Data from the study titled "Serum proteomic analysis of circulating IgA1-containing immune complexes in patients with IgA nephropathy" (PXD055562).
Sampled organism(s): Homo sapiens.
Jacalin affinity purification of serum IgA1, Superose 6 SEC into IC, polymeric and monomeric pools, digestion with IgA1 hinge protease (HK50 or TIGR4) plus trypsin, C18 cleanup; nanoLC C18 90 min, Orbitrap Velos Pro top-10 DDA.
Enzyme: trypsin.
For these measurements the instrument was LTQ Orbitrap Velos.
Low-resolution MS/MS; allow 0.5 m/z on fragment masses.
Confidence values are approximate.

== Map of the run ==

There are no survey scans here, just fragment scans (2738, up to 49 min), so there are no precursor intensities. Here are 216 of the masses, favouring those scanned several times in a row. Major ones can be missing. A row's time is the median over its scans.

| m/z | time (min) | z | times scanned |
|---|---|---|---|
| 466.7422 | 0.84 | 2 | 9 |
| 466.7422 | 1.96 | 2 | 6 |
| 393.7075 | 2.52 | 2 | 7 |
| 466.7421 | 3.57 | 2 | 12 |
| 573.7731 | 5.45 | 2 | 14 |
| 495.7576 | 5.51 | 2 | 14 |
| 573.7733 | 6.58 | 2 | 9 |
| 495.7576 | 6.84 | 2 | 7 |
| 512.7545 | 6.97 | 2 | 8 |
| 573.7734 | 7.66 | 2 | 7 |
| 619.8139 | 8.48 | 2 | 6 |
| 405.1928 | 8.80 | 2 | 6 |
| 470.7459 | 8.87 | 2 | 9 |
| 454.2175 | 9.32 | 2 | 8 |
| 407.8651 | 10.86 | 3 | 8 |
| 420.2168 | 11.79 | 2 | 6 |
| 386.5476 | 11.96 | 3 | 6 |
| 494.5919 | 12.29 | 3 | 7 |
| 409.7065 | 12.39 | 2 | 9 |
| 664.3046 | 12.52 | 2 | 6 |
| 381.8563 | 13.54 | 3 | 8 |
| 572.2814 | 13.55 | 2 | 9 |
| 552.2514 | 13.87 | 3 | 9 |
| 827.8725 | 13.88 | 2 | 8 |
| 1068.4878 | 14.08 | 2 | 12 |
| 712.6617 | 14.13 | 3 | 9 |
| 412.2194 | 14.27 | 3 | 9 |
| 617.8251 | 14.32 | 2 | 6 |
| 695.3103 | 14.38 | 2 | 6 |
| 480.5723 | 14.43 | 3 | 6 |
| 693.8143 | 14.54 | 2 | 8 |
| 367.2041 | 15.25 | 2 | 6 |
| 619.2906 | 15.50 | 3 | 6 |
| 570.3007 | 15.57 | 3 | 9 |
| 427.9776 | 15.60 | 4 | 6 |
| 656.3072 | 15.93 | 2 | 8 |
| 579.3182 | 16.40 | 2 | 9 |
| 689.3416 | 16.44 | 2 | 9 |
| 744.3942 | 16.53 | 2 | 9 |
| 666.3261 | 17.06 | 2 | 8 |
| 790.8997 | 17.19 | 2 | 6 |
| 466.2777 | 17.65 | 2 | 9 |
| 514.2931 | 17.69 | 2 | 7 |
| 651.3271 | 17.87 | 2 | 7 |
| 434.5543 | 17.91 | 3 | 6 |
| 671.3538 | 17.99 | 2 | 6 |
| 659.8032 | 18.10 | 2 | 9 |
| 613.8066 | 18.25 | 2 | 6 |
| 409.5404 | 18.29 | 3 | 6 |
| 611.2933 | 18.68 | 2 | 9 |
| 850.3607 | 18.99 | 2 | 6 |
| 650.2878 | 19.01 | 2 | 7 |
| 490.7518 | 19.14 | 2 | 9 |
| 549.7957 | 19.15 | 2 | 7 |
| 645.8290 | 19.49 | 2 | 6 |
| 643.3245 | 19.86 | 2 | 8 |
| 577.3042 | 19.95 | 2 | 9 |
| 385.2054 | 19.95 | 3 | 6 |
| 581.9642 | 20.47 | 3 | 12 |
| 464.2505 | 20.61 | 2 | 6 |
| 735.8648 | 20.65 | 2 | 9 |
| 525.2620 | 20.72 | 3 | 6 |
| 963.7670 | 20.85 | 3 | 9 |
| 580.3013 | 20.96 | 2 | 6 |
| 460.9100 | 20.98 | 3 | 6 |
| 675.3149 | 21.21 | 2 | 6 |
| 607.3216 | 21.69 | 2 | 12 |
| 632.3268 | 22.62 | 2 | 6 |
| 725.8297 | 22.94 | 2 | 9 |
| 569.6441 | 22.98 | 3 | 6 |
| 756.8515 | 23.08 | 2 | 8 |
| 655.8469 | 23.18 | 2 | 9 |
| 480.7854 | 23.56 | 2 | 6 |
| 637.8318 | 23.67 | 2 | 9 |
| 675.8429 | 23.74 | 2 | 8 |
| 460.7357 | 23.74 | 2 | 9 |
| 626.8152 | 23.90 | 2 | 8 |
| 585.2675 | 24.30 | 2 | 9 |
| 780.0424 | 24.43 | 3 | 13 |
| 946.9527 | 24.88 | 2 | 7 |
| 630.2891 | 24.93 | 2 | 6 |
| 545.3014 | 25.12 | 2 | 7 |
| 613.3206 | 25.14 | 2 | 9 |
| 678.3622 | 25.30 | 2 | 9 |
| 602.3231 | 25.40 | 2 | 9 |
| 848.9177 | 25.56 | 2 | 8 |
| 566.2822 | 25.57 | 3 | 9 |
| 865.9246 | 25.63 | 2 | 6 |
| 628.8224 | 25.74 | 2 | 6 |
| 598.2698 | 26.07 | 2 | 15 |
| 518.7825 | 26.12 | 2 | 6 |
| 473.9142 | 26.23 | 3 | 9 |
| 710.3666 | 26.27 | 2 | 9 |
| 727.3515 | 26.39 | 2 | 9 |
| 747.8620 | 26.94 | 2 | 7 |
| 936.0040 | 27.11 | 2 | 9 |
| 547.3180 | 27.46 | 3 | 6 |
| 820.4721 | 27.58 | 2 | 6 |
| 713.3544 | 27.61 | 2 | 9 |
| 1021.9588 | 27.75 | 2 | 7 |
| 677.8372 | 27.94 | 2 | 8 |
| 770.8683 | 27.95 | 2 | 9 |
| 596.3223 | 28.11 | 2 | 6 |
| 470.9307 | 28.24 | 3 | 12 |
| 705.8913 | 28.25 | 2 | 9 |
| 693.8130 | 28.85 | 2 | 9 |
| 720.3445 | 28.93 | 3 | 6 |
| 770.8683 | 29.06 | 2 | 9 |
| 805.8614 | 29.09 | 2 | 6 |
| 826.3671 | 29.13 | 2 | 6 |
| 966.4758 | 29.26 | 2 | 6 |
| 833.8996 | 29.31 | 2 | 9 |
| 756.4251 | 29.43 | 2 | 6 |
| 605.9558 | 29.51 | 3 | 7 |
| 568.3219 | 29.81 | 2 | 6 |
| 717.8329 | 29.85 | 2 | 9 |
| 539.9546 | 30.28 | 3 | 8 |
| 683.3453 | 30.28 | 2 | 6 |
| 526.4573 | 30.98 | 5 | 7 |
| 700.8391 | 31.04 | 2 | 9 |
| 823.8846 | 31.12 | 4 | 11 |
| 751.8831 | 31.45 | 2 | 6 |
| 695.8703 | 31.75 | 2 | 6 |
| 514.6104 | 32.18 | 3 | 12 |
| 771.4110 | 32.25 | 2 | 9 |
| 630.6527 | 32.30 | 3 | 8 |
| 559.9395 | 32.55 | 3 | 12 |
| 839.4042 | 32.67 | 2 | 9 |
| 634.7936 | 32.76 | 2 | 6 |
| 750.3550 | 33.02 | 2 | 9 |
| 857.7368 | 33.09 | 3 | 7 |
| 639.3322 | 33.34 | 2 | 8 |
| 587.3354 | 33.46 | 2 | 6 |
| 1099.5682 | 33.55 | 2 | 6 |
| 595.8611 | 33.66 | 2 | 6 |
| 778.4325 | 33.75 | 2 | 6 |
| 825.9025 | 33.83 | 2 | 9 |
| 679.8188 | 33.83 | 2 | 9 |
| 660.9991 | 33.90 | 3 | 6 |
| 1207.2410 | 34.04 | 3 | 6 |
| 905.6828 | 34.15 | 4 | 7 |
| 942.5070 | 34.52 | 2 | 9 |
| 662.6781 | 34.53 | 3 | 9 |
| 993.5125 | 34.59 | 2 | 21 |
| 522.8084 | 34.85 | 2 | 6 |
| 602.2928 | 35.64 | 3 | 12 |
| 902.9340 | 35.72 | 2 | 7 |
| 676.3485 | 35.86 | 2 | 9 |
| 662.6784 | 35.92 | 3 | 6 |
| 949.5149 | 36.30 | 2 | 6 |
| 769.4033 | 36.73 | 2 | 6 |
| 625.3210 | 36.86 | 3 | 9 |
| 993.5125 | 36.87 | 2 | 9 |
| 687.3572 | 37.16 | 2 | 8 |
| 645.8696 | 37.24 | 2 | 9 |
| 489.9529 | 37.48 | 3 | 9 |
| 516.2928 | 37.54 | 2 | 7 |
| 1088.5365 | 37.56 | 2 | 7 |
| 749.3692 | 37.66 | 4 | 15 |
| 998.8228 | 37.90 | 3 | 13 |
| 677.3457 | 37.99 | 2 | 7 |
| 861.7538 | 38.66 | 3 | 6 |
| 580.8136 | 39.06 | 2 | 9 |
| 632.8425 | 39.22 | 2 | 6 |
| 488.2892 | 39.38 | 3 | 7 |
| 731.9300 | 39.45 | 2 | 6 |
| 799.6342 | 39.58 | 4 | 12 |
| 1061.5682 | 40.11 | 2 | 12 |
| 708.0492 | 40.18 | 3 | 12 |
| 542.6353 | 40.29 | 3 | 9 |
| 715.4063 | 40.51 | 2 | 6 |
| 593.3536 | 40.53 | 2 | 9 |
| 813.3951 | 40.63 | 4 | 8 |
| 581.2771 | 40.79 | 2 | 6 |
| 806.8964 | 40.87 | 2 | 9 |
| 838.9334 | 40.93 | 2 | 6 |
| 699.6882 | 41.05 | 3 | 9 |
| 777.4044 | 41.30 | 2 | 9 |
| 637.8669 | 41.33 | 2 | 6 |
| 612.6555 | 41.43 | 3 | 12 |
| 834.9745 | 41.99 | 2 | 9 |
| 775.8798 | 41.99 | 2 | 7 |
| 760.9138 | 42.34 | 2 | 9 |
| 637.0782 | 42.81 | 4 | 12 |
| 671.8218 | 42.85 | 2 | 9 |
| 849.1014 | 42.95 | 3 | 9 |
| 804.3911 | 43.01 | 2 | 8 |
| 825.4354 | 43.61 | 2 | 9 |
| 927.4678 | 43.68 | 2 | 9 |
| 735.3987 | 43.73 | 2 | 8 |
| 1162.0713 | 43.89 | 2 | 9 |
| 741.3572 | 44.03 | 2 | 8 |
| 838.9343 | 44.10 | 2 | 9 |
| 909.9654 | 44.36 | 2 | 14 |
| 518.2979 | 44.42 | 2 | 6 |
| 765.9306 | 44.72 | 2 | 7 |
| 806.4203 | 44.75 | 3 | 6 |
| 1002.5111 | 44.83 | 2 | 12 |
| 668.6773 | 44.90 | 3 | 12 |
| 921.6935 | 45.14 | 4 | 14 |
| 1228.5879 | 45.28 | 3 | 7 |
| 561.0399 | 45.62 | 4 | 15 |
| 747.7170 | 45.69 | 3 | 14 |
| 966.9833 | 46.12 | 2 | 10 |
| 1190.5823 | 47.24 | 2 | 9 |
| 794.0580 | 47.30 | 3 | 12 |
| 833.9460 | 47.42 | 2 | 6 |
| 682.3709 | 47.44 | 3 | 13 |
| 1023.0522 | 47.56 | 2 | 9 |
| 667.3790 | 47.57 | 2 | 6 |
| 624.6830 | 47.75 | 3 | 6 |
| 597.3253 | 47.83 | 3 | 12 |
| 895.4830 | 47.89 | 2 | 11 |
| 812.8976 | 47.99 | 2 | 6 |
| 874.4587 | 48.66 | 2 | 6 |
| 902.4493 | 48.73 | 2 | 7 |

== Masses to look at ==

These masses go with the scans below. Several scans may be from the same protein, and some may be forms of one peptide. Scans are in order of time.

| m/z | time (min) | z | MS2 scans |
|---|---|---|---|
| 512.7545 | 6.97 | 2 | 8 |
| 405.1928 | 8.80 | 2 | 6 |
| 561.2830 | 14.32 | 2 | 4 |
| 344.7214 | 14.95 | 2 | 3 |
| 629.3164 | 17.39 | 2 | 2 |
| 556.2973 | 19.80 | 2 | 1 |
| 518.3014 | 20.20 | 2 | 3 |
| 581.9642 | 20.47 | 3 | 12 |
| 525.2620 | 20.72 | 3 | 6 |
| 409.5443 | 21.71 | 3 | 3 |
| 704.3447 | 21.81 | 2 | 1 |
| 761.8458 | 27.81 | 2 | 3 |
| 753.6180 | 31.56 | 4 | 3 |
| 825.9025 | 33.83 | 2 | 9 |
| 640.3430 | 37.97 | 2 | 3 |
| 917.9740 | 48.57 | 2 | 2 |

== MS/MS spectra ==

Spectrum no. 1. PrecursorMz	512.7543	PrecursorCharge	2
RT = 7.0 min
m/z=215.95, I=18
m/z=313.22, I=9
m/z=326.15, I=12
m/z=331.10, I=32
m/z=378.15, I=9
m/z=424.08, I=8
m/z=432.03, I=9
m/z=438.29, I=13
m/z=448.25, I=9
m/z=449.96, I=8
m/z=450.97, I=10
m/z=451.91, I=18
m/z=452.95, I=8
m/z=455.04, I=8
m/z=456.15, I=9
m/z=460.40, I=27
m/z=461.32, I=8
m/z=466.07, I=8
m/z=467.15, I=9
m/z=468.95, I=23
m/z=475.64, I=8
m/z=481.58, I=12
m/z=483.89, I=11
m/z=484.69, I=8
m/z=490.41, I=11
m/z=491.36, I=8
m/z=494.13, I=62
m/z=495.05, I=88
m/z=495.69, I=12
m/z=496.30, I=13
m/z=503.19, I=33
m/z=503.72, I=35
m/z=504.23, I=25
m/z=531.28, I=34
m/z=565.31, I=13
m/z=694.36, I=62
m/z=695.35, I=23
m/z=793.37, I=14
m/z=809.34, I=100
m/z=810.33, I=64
Explained peaks:
- y5, 531.28
- y6, 694.36
- y7, 809.34
- b2, 215.95
- b4, 494.13
- b5, 565.31
- b7, 793.37
- b3-H2O or y3-H2O, 313.22
- y3 or b3, 331.10
- y4 or y8-H2O^2+, 460.40
- p-H2O^2+, 503.72
- y6 iso1, 695.35
- y7 iso1, 810.33
ID: SKDYAEVGR - 0.99
Protein: Haptoglobin (HP, P00738)

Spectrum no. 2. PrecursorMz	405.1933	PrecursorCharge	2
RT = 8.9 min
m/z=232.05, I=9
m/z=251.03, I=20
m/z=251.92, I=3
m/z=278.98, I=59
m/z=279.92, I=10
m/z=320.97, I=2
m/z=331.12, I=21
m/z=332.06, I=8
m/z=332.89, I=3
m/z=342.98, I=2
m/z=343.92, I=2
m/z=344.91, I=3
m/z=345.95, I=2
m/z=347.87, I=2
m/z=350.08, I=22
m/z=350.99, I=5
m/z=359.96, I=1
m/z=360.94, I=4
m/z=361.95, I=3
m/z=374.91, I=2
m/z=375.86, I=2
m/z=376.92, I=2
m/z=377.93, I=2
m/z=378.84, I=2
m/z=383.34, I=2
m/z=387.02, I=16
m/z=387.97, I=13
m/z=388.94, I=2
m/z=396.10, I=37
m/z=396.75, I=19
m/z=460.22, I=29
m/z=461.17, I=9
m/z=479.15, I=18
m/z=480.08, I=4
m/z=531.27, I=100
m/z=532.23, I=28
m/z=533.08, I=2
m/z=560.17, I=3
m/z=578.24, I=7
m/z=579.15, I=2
Compared with scan 1, the neutral mass is about 215.12 Da lighter. Shared peaks include scan 1's y5. Shifted by that mass: that scan's b4 to 278.98 (b2 here), b5 to 350.08 (b3 here), b7 to 578.24 (b5 here).
Explained peaks:
- y2, 232.05
- y3, 331.12
- y4, 460.22
- y5, 531.27
- b2, 278.98
- b3, 350.08
- b4, 479.15
- b5, 578.24
- b5-H2O, 560.17
- a2, 251.03
- p-H2O^2+, 396.10
- b3 iso1, 350.99
- b4 iso1, 480.08
- y5 iso1, 532.23
- b5 iso1, 579.15
ID: DYAEVGR - 0.99
Protein: Haptoglobin (HP, P00738)

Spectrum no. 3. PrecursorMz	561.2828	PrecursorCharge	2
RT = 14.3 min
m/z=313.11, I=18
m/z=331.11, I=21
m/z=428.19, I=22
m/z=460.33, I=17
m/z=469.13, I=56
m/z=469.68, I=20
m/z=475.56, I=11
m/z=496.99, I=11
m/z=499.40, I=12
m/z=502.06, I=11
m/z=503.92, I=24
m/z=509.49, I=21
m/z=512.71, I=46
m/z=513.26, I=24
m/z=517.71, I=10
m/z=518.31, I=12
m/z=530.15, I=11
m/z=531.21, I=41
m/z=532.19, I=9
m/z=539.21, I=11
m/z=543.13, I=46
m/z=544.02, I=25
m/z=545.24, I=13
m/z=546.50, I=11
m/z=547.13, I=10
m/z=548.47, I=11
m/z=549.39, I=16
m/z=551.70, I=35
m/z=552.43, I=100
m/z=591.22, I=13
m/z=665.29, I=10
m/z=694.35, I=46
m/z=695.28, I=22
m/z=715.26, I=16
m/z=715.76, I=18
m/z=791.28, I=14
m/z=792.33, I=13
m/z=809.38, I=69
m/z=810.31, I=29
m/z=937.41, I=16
Relative to scan 1, this peptide measures about 97.06 Da heavier. Recurring here: that scan's y5, y6 and y7. Shifted by that mass: that scan's b2 to 313.11 (b3 here), b4 to 591.22 (b5 here).
Explained peaks:
- y3, 331.11
- y5, 531.21
- y6, 694.35
- y7, 809.38
- y8, 937.41
- y8^2+, 469.13
- y9^2+, 512.71
- b3, 313.11
- b4, 428.19
- b5, 591.22
- b7, 791.28
- y4 or y8-H2O^2+, 460.33
- p-H2O^2+, 552.43
- y5 iso1, 532.19
- y6 iso1, 695.28
- y7 iso1, 810.31
ID: PSKDYAEVGR - 0.99
Protein: Haptoglobin (HP, P00738)

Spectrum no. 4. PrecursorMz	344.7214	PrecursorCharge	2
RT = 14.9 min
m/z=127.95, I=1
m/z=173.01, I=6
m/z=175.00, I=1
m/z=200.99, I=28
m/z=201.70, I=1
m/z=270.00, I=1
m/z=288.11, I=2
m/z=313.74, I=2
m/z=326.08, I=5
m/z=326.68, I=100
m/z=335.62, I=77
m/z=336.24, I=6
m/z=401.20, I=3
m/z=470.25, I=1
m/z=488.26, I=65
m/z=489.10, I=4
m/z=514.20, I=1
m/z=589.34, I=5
Explained peaks:
- y5, 488.26
- y6^2+, 288.11
- b2, 200.99
- b4-NH3, 326.08
- a2, 173.01
- p-H2O^2+, 335.62
- y5 iso1, 489.10
ID: ISAAKAK - 0.30
Protein: Titin (TTN, Q8WZ42) (or a close relative), if the peptide is right

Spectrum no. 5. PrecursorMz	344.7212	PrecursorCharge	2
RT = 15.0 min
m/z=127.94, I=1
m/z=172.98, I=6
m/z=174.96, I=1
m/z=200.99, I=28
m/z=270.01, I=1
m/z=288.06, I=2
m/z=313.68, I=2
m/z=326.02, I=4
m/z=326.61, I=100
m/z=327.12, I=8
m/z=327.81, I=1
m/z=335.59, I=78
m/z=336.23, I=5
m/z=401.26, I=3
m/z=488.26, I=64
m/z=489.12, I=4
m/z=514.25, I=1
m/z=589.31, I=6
Explained peaks: no ion series assigned
ID: no peptide assigned

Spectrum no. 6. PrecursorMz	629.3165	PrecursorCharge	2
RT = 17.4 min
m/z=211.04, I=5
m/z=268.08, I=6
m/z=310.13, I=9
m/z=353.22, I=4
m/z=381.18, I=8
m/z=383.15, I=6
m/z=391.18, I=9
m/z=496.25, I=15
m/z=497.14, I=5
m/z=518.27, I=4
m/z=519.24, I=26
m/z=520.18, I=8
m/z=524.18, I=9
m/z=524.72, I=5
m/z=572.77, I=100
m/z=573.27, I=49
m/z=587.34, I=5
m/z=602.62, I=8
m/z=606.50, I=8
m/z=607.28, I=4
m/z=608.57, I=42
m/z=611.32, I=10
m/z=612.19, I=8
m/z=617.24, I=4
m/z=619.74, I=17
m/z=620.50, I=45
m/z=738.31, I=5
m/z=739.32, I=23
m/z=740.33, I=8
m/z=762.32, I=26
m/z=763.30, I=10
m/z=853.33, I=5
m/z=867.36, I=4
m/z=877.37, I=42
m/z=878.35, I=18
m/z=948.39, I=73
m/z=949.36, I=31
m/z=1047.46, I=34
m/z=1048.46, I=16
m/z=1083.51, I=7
Explained peaks:
- y3, 391.18
- y4, 519.24
- y6, 762.32
- y7, 877.37
- y8, 948.39
- y9, 1047.46
- y9^2+, 524.18
- y10^2+, 572.77
- b2, 211.04
- b3, 310.13
- b4, 381.18
- b5, 496.25
- b7, 739.32
- b8, 867.36
- b10, 1083.51
- y5-NH3, 617.24
- a4, 353.22
- p-H2O^2+, 620.50
- b5 iso1, 497.14
- y4 iso1, 520.18
- b7 iso1, 740.33
- y6 iso1, 763.30
- y7 iso1, 878.35
- y8 iso1, 949.36
- y9 iso1, 1048.46
ID: LPVADQDQCIR - 0.99
Protein: Haptoglobin (HP, P00738)

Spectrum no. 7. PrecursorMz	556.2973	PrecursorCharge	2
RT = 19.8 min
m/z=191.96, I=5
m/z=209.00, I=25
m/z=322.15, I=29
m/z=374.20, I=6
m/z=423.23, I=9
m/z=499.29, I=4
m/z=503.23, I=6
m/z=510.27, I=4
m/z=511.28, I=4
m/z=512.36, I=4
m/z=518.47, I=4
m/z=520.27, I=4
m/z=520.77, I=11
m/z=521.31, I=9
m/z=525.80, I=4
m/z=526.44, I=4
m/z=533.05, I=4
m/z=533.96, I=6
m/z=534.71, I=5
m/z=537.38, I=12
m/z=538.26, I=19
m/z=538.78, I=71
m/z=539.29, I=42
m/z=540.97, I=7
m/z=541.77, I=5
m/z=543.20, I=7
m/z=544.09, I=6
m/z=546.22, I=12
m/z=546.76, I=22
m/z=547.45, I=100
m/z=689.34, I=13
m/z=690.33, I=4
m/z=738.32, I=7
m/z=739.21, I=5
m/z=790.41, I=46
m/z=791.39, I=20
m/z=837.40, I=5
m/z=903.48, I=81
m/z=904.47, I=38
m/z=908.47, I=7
Explained peaks:
- y4, 374.20
- y5, 503.23
- y6, 689.34
- y7, 790.41
- y8, 903.48
- y9^2+, 520.77
- b2, 209.00
- b3, 322.15
- b4, 423.23
- b6, 738.32
- b7, 837.40
- b8, 908.47
- p-H2O^2+, 547.45
- y6 iso1, 690.33
- y7 iso1, 791.39
- y8 iso1, 904.47
ID: AHLTWEVAGK - 0.99
Protein: Immunoglobulin delta heavy chain (P0DOX3) (or a close relative)

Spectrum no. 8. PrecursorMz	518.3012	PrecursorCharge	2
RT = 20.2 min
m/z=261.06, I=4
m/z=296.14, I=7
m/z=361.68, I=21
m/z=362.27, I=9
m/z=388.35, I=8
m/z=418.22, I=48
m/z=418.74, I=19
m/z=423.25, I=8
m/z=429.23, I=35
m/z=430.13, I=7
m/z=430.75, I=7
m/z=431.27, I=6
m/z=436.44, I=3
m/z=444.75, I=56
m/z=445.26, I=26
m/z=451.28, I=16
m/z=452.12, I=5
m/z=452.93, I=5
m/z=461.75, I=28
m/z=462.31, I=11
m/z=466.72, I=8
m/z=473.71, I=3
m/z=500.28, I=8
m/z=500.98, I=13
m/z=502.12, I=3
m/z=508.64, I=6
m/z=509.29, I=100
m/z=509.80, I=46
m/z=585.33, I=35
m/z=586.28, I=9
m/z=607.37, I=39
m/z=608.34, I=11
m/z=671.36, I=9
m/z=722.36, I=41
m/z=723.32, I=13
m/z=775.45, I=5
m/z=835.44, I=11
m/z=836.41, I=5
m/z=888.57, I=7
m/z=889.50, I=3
Explained peaks:
- y2, 261.06
- y4, 429.23
- y5, 585.33
- y6, 722.36
- y6^2+, 361.68
- y7, 835.44
- y7^2+, 418.22
- y8^2+, 461.75
- b4, 451.28
- b5, 607.37
- b7, 775.45
- b8, 888.57
- b8^2+, 444.75
- b3-H2O, 296.14
- a4, 423.25
- p-H2O^2+, 509.29
- y4 iso1, 430.13
- b4 iso1, 452.12
- y5 iso1, 586.28
- b5 iso1, 608.34
- y6 iso1, 723.32
- y7 iso1, 836.41
- b8 iso1, 889.50
ID: LSLHRPALE - 0.99
Protein: Immunoglobulin heavy constant alpha 1 (IGHA1, P01876) (or a close relative)

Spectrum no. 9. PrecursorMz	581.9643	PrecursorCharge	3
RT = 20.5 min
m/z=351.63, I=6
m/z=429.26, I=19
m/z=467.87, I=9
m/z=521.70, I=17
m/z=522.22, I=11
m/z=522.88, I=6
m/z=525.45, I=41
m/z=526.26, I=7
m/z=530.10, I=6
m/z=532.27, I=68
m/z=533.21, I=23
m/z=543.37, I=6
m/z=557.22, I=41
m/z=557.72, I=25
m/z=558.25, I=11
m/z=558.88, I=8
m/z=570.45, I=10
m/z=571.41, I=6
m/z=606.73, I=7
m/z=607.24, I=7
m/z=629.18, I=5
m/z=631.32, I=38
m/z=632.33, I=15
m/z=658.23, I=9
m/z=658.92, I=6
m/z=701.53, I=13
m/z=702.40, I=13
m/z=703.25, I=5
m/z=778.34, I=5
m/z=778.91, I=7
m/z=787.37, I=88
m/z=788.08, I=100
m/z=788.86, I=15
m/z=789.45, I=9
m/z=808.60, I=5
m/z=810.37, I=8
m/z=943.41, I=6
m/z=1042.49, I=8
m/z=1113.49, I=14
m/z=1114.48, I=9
Explained peaks:
- y4, 429.26
- y5, 532.27
- y6, 631.32
- y7, 702.40
- y7^2+, 351.63
- y9^2+, 467.87
- y13^2+, 701.53
- y15^2+, 787.37
- y15^3+, 525.45
- b8, 810.37
- b10, 1042.49
- b10^2+, 521.70
- b11, 1113.49
- b11^2+, 557.22
- b12^2+, 607.24
- b13^2+, 658.23
- y15-H2O^2+, 778.34
- y5 iso1, 533.21
- y6 iso1, 632.33
- y7 iso1, 703.25
- b11 iso1, 1114.48
ID: AVGDKLPECEAVCGKPK - 0.90
Protein: Haptoglobin (HP, P00738) (or a close relative)

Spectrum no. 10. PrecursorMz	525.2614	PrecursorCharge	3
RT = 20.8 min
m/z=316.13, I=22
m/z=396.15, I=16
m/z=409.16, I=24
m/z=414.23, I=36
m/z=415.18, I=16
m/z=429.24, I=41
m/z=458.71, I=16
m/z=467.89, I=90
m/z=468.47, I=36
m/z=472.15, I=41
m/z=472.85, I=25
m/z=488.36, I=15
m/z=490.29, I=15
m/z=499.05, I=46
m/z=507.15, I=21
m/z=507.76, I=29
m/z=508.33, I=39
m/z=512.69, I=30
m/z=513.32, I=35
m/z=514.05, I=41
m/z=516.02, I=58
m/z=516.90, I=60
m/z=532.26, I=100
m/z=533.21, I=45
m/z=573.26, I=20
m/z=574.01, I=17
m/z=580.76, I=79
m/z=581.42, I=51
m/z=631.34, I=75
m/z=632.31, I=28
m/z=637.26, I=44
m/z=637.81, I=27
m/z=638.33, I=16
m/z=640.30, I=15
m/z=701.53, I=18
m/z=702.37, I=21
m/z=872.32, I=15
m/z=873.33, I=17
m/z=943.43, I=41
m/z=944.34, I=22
Relative to scan 9, the neutral mass is about 170.11 Da lighter. Recurring here: scan 9's y4, y5, y6, y7, y9^2+ and y13^2+. Moved by the same mass, divided by the ion's charge: that scan's b8 to 640.30 (b6 here), b10 to 872.32 (b8 here), b11 to 943.43 (b9 here), b11^2+ to 472.15 (b9^2+ here), b13^2+ to 573.26 (b11^2+ here).
Explained peaks:
- y4, 429.24
- y5, 532.26
- y6, 631.34
- y6^2+, 316.13
- y7, 702.37
- y9^2+, 467.89
- y11^2+, 580.76
- y12^2+, 637.26
- y13^2+, 701.53
- b4, 414.23
- b6, 640.30
- b8, 872.32
- b9, 943.43
- b9^2+, 472.15
- b11^2+, 573.26
- y9-H2O^2+, 458.71
- b4-H2O, 396.15
- y5 iso1, 533.21
- y6 iso1, 632.31
- b9 iso1, 944.34
ID: GDKLPECEAVCGKPK - 0.99
Protein: Haptoglobin (HP, P00738) (or a close relative)

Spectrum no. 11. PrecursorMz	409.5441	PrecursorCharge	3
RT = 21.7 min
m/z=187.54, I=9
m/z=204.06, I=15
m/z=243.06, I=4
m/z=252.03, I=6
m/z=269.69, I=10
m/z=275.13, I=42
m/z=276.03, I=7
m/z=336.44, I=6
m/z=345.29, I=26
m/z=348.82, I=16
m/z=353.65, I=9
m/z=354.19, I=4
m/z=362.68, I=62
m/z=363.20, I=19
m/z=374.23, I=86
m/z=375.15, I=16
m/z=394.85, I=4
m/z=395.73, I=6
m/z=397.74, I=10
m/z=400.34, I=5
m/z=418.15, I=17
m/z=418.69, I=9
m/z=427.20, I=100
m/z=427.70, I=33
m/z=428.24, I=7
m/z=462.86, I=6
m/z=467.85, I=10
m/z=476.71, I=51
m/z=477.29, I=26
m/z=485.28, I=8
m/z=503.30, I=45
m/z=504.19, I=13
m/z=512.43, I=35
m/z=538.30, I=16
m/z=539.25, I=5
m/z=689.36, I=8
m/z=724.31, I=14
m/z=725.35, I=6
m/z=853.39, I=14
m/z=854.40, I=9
Relative to scan 7, the neutral mass is about 115.03 Da heavier. The peaks in common include that scan's y4, y5 and y6. Shifted by that mass: scan 7's b4 to 538.30 (b5 here), b6 to 853.39 (b7 here).
Explained peaks:
- y2, 204.06
- y3, 275.13
- y4, 374.23
- y4^2+, 187.54
- y5, 503.30
- y5^2+, 252.03
- y6, 689.36
- y6^2+, 345.29
- y7^2+, 395.73
- b5, 538.30
- b5^2+, 269.69
- b6, 724.31
- b6^2+, 362.68
- b7, 853.39
- b7^2+, 427.20
- b8^2+, 476.71
- b9^2+, 512.43
- y5-H2O, 485.28
- y5-H2O^2+, 243.06
- b6-H2O^2+, 353.65
- b7-H2O^2+, 418.15
- b8-H2O^2+, 467.85
- y4 iso1, 375.15
- y5 iso1, 504.19
- b5 iso1, 539.25
- b6 iso1, 725.35
- b7 iso1, 854.40
ID: DAHLTWEVAGK - 0.99
Protein: Immunoglobulin delta heavy chain (P0DOX3) (or a close relative)

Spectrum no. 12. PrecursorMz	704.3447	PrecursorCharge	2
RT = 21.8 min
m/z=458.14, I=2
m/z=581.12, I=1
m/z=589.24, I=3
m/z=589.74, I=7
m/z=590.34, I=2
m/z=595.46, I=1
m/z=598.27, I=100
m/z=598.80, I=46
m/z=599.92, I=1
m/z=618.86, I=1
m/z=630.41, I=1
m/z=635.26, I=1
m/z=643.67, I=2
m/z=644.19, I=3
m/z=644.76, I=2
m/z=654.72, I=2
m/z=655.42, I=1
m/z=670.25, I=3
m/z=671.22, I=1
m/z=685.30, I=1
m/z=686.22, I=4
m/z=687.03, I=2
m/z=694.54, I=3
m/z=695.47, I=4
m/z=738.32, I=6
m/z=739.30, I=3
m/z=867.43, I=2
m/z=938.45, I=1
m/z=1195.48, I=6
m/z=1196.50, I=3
Explained peaks:
- y6, 738.32
- y11, 1195.48
- y11^2+, 598.27
- b7, 670.25
- y11-H2O^2+, 589.24
- p-H2O^2+, 695.47
- b7 iso1, 671.22
- y11 iso1, 1196.50
ID: VLPGCAEPWNHGK - 0.90
Protein: Immunoglobulin heavy constant alpha 1 (IGHA1, P01876)

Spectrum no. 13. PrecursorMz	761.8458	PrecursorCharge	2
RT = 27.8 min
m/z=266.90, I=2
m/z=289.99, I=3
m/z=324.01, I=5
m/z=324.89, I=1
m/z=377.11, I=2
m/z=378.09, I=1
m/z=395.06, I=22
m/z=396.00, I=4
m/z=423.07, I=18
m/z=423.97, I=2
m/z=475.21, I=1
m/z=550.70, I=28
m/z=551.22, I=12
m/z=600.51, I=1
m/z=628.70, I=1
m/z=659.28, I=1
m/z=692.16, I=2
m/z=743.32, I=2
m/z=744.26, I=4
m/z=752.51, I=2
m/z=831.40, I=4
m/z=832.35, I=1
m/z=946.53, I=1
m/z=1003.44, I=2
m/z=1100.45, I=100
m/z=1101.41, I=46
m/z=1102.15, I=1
Explained peaks:
- y5, 659.28
- y7, 831.40
- y9, 1003.44
- y10, 1100.45
- y10^2+, 550.70
- b2, 266.90
- b3, 324.01
- b4, 423.07
- b7, 692.16
- a4, 395.06
- b4 iso1, 423.97
- y7 iso1, 832.35
- y10 iso1, 1101.41
ID: YCGVPGDGDEELLR - 0.99
Protein: Protein AMBP (AMBP, P02760)

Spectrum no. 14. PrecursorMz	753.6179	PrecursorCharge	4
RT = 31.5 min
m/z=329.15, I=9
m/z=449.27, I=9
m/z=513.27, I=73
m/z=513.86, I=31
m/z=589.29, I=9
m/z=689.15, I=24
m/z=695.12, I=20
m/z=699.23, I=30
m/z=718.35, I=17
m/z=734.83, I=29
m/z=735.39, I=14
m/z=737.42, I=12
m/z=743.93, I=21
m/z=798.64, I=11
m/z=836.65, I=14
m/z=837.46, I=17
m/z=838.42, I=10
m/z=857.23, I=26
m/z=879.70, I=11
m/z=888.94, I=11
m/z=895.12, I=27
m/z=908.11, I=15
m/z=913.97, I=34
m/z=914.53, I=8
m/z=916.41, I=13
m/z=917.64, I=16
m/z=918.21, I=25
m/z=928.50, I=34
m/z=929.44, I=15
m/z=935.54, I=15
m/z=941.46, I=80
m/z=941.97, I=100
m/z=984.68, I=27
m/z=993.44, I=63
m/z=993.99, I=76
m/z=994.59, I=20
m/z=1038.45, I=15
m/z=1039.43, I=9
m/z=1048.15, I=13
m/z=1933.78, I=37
Explained peaks:
- y3, 329.15
- y5, 589.29
- y6, 718.35
- y8, 928.50
- y9^2+, 513.27
- y19^2+, 1048.15
- y19^3+, 699.23
- y22^3+, 798.64
- y24^3+, 879.70
- y25^3+, 918.21
- b9, 916.41
- b19^2+, 993.44
- b20^3+, 695.12
- b24^3+, 857.23
- b25^3+, 895.12
- b26^3+, 913.97
- b19-H2O^2+, 984.68
- y8 iso1, 929.44
ID: GMADQDGLKPTIDKPSEDSPPLEM[Oxidation]LGPR via the M+1 peak - 0.90
Protein: Inter-alpha-trypsin inhibitor heavy chain H1 (ITIH1, P19827)

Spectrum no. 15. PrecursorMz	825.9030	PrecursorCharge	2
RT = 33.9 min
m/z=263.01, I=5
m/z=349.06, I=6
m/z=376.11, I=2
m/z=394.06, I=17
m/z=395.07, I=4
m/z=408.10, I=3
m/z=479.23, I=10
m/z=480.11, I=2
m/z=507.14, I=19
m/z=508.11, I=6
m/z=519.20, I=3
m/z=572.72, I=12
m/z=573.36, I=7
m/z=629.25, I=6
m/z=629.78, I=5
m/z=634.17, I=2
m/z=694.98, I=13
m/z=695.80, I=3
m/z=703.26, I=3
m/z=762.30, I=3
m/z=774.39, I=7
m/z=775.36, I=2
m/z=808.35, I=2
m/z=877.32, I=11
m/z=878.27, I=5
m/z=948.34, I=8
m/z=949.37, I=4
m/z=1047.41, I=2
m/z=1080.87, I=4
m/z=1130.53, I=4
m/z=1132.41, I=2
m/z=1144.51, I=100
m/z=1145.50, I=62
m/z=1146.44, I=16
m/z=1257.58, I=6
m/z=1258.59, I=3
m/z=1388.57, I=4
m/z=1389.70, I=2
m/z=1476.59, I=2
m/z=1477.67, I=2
Against scan 6, this peptide measures about 393.17 Da heavier. Recurring here: that scan's y4, y6, y7, y8, y9 and y10^2+. Moved by the same mass: scan 6's b3 to 703.26 (b6 here), b4 to 774.39 (b7 here), b7 to 1132.41 (b10 here), b10 to 1476.59 (b13 here).
Explained peaks:
- y4, 519.20
- y5, 634.17
- y6, 762.30
- y7, 877.32
- y8, 948.34
- y9, 1047.41
- y10, 1144.51
- y10^2+, 572.72
- y11, 1257.58
- y11^2+, 629.25
- y12, 1388.57
- y12^2+, 694.98
- b2, 263.01
- b3, 394.06
- b4, 507.14
- b6, 703.26
- b7, 774.39
- b10, 1132.41
- b13, 1476.59
- b3-H2O, 376.11
- a4, 479.23
- b3 iso1, 395.07
- b4 iso1, 508.11
- b7 iso1, 775.36
- y7 iso1, 878.27
- y8 iso1, 949.37
- y10 iso1, 1145.50
- y11 iso1, 1258.59
- y12 iso1, 1389.70
- b13 iso1, 1477.67
ID: YVMLPVADQDQCIR - 0.99
Protein: Haptoglobin (HP, P00738)

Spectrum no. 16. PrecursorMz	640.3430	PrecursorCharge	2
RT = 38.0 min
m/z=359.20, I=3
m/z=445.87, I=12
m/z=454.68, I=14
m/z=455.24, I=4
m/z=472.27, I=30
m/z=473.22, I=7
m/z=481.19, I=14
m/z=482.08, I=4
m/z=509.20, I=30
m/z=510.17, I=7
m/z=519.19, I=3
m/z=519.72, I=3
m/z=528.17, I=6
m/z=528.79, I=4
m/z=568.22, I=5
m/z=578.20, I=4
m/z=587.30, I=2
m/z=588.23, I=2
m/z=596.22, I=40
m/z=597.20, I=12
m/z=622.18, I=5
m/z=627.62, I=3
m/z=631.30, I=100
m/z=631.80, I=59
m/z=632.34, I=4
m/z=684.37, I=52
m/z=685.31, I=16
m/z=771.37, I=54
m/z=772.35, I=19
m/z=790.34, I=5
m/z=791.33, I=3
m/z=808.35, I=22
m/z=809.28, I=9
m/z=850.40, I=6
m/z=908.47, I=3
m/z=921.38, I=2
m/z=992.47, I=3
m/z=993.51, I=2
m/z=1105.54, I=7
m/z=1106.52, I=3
Explained peaks: no ion series assigned
ID: no peptide assigned

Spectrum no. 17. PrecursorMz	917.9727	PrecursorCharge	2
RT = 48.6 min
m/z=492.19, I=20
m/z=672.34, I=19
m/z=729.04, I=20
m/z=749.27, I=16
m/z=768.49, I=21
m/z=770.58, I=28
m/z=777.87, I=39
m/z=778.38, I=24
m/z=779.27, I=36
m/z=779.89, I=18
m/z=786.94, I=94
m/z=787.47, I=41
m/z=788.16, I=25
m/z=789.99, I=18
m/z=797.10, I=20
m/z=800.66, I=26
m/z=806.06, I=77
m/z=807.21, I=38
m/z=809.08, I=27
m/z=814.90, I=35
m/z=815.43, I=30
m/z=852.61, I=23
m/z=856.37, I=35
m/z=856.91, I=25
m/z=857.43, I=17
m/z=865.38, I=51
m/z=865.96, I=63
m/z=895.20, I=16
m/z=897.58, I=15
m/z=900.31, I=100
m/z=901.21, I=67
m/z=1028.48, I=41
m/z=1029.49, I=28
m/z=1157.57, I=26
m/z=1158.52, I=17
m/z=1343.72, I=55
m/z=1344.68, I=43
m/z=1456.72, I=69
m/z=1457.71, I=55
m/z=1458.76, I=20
Explained peaks:
- y5, 492.19
- y15^2+, 786.94
- b6, 672.34
- b7, 787.47
- b9, 1028.48
- b10, 1157.57
- b12, 1343.72
- b13, 1456.72
- b13^2+, 729.04
- b14^2+, 779.27
- b15^2+, 814.90
- b16^2+, 865.38
- b8-H2O, 897.58
- b9 iso1, 1029.49
- b10 iso1, 1158.52
- b12 iso1, 1344.68
- b13 iso1, 1457.71
ID: FDPAKLDQIESVITATS - 0.99
Protein: Inter-alpha-trypsin inhibitor heavy chain H2 (ITIH2, P19823)

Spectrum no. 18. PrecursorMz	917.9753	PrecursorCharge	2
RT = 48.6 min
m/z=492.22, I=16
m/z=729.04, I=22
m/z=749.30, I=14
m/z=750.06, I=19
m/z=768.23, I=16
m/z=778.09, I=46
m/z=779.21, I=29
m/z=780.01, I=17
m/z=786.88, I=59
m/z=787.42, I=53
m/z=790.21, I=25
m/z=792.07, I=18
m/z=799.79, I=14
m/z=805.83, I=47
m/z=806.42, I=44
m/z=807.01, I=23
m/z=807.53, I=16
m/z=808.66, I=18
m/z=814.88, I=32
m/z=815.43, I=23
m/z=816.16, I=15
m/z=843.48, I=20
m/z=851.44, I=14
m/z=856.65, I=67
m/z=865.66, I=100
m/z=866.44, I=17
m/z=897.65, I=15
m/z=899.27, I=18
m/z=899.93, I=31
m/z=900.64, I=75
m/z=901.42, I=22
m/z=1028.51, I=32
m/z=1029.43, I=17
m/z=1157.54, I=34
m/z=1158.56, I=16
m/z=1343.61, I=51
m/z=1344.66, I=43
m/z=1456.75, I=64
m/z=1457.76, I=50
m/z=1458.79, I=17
Same precursor as scan 17 and at about the same time. Recurring here: scan 17's b10, b12, b13, b13^2+, b15^2+, b16^2+, y5 and y15^2+.
Explained peaks:
- y5, 492.22
- y15^2+, 786.88
- b7, 787.42
- b9, 1028.51
- b10, 1157.54
- b12, 1343.61
- b13, 1456.75
- b13^2+, 729.04
- b15^2+, 814.88
- b16^2+, 865.66
- b9 iso1, 1029.43
- b10 iso1, 1158.56
- b12 iso1, 1344.66
- b13 iso1, 1457.76
ID: FDPAKLDQIESVITATS - 0.99
Protein: Inter-alpha-trypsin inhibitor heavy chain H2 (ITIH2, P19823)

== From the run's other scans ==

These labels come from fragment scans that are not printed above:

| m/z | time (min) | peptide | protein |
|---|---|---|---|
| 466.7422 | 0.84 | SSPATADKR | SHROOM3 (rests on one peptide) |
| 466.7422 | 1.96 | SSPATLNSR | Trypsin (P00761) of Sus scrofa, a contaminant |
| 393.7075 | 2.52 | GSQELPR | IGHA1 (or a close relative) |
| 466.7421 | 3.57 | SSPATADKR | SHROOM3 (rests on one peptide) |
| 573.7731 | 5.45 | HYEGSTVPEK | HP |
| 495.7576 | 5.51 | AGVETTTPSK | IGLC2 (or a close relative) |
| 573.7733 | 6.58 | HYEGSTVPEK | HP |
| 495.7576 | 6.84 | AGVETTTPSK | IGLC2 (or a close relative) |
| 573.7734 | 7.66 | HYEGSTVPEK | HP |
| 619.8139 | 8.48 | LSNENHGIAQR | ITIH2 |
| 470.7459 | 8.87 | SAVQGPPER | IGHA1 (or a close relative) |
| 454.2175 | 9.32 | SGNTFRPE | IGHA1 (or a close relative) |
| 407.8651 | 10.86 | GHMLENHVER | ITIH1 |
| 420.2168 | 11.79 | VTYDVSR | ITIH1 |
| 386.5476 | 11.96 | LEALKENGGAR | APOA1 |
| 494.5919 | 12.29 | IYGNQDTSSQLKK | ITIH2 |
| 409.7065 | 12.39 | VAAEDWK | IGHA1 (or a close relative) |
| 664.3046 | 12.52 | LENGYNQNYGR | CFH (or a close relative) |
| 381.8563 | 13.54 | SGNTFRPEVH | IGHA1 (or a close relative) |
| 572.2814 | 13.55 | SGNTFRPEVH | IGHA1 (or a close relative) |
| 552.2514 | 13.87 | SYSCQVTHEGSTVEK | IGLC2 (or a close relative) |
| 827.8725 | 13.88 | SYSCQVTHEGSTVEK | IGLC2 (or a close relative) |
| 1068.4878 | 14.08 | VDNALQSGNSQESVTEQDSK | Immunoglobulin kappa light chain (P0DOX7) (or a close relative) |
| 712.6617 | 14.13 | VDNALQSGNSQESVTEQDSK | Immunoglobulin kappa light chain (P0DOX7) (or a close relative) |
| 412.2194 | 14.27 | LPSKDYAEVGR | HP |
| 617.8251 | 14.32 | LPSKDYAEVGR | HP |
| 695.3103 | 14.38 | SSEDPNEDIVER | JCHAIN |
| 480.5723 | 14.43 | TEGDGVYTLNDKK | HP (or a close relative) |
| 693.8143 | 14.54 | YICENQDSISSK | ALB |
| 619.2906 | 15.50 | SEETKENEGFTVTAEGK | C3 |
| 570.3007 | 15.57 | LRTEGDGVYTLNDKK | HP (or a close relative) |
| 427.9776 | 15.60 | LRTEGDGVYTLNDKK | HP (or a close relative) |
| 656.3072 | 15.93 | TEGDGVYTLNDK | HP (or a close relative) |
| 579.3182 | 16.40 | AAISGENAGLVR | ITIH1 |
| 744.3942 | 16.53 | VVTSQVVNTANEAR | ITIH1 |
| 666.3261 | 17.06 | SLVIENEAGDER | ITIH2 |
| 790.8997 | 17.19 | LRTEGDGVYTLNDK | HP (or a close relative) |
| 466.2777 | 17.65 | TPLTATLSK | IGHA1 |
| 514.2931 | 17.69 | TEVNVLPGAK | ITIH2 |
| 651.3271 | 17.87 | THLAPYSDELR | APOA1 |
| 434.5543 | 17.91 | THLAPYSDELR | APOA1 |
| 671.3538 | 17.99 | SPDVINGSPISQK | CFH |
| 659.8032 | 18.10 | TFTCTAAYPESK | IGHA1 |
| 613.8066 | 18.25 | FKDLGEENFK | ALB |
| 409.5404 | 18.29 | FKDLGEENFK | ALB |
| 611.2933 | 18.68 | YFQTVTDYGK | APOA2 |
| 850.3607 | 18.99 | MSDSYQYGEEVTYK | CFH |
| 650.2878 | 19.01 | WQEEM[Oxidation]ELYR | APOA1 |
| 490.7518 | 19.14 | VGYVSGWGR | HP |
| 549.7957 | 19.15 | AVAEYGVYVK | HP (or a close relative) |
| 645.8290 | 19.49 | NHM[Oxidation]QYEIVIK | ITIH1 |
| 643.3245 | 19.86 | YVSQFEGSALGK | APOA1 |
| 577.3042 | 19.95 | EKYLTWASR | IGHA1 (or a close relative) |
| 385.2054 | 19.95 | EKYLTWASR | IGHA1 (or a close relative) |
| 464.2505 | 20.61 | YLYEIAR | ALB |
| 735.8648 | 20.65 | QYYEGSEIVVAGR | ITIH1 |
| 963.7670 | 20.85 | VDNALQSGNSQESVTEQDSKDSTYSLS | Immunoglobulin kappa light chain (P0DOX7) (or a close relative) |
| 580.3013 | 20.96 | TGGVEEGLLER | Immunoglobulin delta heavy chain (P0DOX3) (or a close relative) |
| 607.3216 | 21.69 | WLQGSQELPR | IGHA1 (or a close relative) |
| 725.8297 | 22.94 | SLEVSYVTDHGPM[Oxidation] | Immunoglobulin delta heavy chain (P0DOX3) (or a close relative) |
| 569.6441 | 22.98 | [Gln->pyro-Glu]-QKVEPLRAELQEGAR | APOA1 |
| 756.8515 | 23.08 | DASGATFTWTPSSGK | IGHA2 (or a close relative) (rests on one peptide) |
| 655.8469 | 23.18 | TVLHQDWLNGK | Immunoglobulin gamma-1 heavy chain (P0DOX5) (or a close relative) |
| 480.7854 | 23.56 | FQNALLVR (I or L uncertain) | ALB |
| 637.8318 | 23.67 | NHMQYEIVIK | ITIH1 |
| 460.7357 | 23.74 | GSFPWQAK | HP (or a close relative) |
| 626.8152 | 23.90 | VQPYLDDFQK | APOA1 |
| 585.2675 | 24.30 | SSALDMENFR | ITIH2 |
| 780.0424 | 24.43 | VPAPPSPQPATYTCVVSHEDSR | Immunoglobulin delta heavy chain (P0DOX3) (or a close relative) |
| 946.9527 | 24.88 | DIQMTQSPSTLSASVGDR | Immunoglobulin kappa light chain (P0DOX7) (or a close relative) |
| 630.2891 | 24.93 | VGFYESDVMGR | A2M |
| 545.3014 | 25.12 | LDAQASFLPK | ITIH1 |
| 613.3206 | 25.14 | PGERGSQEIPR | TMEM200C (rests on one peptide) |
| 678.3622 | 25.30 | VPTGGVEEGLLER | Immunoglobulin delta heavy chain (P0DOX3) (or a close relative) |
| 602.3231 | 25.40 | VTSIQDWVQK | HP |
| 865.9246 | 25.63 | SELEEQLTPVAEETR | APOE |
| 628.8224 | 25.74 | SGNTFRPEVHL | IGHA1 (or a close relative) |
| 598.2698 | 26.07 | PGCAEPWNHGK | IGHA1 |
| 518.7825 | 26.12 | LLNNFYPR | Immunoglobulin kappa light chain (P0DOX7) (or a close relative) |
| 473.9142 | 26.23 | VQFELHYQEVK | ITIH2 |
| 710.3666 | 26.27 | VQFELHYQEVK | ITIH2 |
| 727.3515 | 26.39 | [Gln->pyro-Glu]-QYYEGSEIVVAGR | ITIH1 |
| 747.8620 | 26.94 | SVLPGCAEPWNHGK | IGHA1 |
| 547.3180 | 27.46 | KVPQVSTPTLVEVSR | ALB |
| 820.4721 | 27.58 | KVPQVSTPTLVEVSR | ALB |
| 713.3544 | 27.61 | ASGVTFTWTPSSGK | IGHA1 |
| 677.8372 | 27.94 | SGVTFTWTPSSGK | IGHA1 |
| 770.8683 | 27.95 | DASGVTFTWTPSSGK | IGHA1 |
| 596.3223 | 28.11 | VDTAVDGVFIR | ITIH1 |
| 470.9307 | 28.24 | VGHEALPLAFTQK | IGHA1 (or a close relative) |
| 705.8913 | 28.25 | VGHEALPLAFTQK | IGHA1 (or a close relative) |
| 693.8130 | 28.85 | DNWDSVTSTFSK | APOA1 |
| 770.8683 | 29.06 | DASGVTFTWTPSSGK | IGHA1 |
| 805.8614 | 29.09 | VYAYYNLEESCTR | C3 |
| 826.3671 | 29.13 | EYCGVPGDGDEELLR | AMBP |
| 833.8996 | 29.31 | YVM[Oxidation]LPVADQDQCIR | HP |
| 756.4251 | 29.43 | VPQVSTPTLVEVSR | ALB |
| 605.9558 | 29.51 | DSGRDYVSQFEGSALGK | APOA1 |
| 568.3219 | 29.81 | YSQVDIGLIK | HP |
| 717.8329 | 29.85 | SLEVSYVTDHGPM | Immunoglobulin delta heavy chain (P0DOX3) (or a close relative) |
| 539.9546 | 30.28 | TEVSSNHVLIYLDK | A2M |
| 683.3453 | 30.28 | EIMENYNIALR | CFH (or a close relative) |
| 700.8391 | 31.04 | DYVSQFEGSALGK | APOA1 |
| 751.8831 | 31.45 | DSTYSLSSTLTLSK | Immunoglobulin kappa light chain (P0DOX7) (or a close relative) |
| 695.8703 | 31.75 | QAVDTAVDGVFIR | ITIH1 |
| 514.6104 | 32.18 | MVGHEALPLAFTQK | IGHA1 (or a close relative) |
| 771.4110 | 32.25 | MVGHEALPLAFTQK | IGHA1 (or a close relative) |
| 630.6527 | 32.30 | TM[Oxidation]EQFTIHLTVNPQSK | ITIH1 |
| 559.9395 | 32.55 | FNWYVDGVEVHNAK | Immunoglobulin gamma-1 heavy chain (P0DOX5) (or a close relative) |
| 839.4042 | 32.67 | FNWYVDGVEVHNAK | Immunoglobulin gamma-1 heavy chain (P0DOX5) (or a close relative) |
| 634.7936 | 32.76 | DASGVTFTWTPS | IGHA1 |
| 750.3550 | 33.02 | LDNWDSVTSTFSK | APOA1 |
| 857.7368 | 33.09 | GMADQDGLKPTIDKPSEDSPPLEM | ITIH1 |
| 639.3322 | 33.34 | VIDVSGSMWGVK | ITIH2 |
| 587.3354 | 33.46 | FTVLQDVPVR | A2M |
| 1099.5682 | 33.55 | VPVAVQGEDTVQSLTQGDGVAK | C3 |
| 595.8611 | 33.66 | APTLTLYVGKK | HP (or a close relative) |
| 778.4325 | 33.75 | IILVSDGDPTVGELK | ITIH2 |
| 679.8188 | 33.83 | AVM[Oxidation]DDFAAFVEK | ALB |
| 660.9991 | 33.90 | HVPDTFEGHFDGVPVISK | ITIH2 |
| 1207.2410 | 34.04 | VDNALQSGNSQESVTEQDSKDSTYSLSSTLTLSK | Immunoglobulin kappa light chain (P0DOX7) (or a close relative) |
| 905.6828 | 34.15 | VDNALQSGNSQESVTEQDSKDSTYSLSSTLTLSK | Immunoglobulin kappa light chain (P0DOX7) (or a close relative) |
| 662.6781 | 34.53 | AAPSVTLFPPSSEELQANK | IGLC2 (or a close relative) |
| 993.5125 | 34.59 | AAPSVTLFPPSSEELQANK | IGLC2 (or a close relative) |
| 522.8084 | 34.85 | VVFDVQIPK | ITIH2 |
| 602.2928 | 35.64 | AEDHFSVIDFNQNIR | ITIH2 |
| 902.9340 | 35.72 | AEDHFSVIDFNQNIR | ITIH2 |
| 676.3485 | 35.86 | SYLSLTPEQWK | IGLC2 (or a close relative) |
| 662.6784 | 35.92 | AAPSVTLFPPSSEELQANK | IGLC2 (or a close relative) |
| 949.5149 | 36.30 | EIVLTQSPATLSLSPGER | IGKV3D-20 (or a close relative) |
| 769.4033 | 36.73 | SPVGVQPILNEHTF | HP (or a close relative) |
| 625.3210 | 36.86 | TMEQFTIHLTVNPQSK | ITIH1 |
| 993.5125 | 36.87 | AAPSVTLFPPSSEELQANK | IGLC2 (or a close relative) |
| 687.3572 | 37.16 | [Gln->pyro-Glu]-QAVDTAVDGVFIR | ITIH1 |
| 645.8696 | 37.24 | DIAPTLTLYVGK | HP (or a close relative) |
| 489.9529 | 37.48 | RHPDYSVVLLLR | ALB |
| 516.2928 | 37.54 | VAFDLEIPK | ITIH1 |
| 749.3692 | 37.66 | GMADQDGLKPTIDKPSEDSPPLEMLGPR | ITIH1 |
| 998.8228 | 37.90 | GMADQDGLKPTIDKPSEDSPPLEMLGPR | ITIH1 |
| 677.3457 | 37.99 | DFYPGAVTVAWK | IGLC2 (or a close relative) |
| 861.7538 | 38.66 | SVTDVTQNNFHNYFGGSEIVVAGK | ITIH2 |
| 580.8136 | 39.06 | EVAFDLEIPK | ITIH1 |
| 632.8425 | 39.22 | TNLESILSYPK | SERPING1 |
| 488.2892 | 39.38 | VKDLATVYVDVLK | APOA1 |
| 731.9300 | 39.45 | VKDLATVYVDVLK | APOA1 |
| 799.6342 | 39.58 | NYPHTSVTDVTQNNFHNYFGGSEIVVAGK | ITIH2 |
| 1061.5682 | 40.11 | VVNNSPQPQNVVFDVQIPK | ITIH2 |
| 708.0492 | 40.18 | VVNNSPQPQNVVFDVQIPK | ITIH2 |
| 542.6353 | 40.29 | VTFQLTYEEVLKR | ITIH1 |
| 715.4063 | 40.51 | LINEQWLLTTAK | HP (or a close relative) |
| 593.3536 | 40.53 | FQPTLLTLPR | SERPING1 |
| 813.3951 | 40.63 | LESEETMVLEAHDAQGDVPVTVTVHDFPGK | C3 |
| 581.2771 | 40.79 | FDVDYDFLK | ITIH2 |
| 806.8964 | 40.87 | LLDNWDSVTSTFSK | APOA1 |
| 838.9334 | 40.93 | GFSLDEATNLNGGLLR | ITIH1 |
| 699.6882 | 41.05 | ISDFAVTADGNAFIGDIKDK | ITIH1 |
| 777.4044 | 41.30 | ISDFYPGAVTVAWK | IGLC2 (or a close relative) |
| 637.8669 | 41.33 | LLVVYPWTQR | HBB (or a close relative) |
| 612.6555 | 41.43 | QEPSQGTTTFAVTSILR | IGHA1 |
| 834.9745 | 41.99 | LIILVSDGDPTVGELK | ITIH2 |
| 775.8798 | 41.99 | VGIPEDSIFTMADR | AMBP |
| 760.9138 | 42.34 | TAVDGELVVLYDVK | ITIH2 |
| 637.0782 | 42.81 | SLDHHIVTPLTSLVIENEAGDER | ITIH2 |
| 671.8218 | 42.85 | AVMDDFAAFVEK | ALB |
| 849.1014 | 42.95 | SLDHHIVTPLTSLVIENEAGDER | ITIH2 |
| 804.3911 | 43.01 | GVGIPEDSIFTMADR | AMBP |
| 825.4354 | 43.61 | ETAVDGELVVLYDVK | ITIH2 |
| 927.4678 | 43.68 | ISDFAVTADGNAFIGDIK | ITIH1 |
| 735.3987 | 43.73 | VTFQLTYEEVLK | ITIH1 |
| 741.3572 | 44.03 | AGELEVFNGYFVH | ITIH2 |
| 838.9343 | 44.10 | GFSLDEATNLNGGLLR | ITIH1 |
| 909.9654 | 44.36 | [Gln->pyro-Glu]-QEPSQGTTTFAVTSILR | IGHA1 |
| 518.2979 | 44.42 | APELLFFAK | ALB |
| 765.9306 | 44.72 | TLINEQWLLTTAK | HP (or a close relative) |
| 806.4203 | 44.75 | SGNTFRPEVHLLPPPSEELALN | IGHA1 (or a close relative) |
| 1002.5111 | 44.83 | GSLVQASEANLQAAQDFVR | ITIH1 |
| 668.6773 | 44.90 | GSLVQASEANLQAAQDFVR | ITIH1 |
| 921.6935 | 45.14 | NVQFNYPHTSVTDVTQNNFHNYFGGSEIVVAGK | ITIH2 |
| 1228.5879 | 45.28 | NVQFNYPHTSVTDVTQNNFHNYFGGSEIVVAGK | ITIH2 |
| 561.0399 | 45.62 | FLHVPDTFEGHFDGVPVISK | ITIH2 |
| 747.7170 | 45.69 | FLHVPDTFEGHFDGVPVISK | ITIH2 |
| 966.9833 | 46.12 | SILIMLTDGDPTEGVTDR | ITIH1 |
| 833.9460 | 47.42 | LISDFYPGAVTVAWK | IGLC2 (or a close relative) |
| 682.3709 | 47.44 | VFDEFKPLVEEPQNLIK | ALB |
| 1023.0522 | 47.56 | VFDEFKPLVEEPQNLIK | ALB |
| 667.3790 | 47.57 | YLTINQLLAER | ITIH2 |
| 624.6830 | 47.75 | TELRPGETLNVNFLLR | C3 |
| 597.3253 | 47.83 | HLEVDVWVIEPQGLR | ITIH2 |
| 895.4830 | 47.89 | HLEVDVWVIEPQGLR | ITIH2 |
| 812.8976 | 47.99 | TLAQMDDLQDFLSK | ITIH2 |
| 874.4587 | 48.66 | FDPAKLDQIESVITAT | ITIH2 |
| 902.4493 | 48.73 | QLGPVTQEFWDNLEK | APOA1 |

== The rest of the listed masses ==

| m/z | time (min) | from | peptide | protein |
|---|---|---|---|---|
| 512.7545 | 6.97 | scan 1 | SKDYAEVGR | HP |
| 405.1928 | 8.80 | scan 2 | DYAEVGR | HP |
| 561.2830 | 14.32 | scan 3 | PSKDYAEVGR | HP |
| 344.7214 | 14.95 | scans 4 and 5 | ISAAKAK (only a guess) | TTN (or a close relative), if the peptide is right |
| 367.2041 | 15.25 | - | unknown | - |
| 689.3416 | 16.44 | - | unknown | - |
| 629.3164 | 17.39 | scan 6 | LPVADQDQCIR | HP |
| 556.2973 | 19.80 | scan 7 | AHLTWEVAGK | Immunoglobulin delta heavy chain (P0DOX3) (or a close relative) |
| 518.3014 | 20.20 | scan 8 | LSLHRPALE | IGHA1 (or a close relative) |
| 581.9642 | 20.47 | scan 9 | AVGDKLPECEAVCGKPK | HP (or a close relative) |
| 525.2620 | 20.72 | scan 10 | GDKLPECEAVCGKPK | HP (or a close relative) |
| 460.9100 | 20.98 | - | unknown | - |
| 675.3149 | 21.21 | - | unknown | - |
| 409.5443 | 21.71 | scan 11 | DAHLTWEVAGK | Immunoglobulin delta heavy chain (P0DOX3) (or a close relative) |
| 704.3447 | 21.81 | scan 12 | VLPGCAEPWNHGK | IGHA1 |
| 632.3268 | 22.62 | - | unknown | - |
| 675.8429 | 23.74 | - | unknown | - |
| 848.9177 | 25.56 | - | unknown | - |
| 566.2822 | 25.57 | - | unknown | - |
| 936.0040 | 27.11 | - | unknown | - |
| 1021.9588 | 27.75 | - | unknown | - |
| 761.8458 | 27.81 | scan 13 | YCGVPGDGDEELLR | AMBP |
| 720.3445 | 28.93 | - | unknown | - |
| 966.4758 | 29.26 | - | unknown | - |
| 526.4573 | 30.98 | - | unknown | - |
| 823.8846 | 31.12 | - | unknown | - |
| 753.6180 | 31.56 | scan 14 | GMADQDGLKPTIDKPSEDSPPLEM[Oxidation]LGPR via the M+1 peak | ITIH1 |
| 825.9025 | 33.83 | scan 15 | YVMLPVADQDQCIR | HP |
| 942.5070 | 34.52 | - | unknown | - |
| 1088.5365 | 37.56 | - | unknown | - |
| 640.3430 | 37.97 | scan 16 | unknown | - |
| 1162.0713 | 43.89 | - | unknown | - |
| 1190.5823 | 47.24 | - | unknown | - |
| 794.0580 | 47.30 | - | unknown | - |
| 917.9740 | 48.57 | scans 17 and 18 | FDPAKLDQIESVITATS | ITIH2 |

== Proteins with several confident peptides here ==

- Scans 1, 2, 3, 6, 9, 10 and 15: 7 peptides of Haptoglobin (HP, P00738). These scans cover residues 137-153, 268-277 and 298-311 of its 406 residues. 2 of the peptides could also come from a close relative.
- Scans 7 and 11: 2 peptides of Immunoglobulin delta heavy chain (P0DOX3). These scans cover residues 328-338 of its 512 residues. Each could also come from a close relative.
- Scans 8 and 12: 2 peptides of Immunoglobulin heavy constant alpha 1 (IGHA1, P01876). These scans cover residues 127-135 and 188-200 of its 398 residues. 1 of the peptides could also come from a close relative.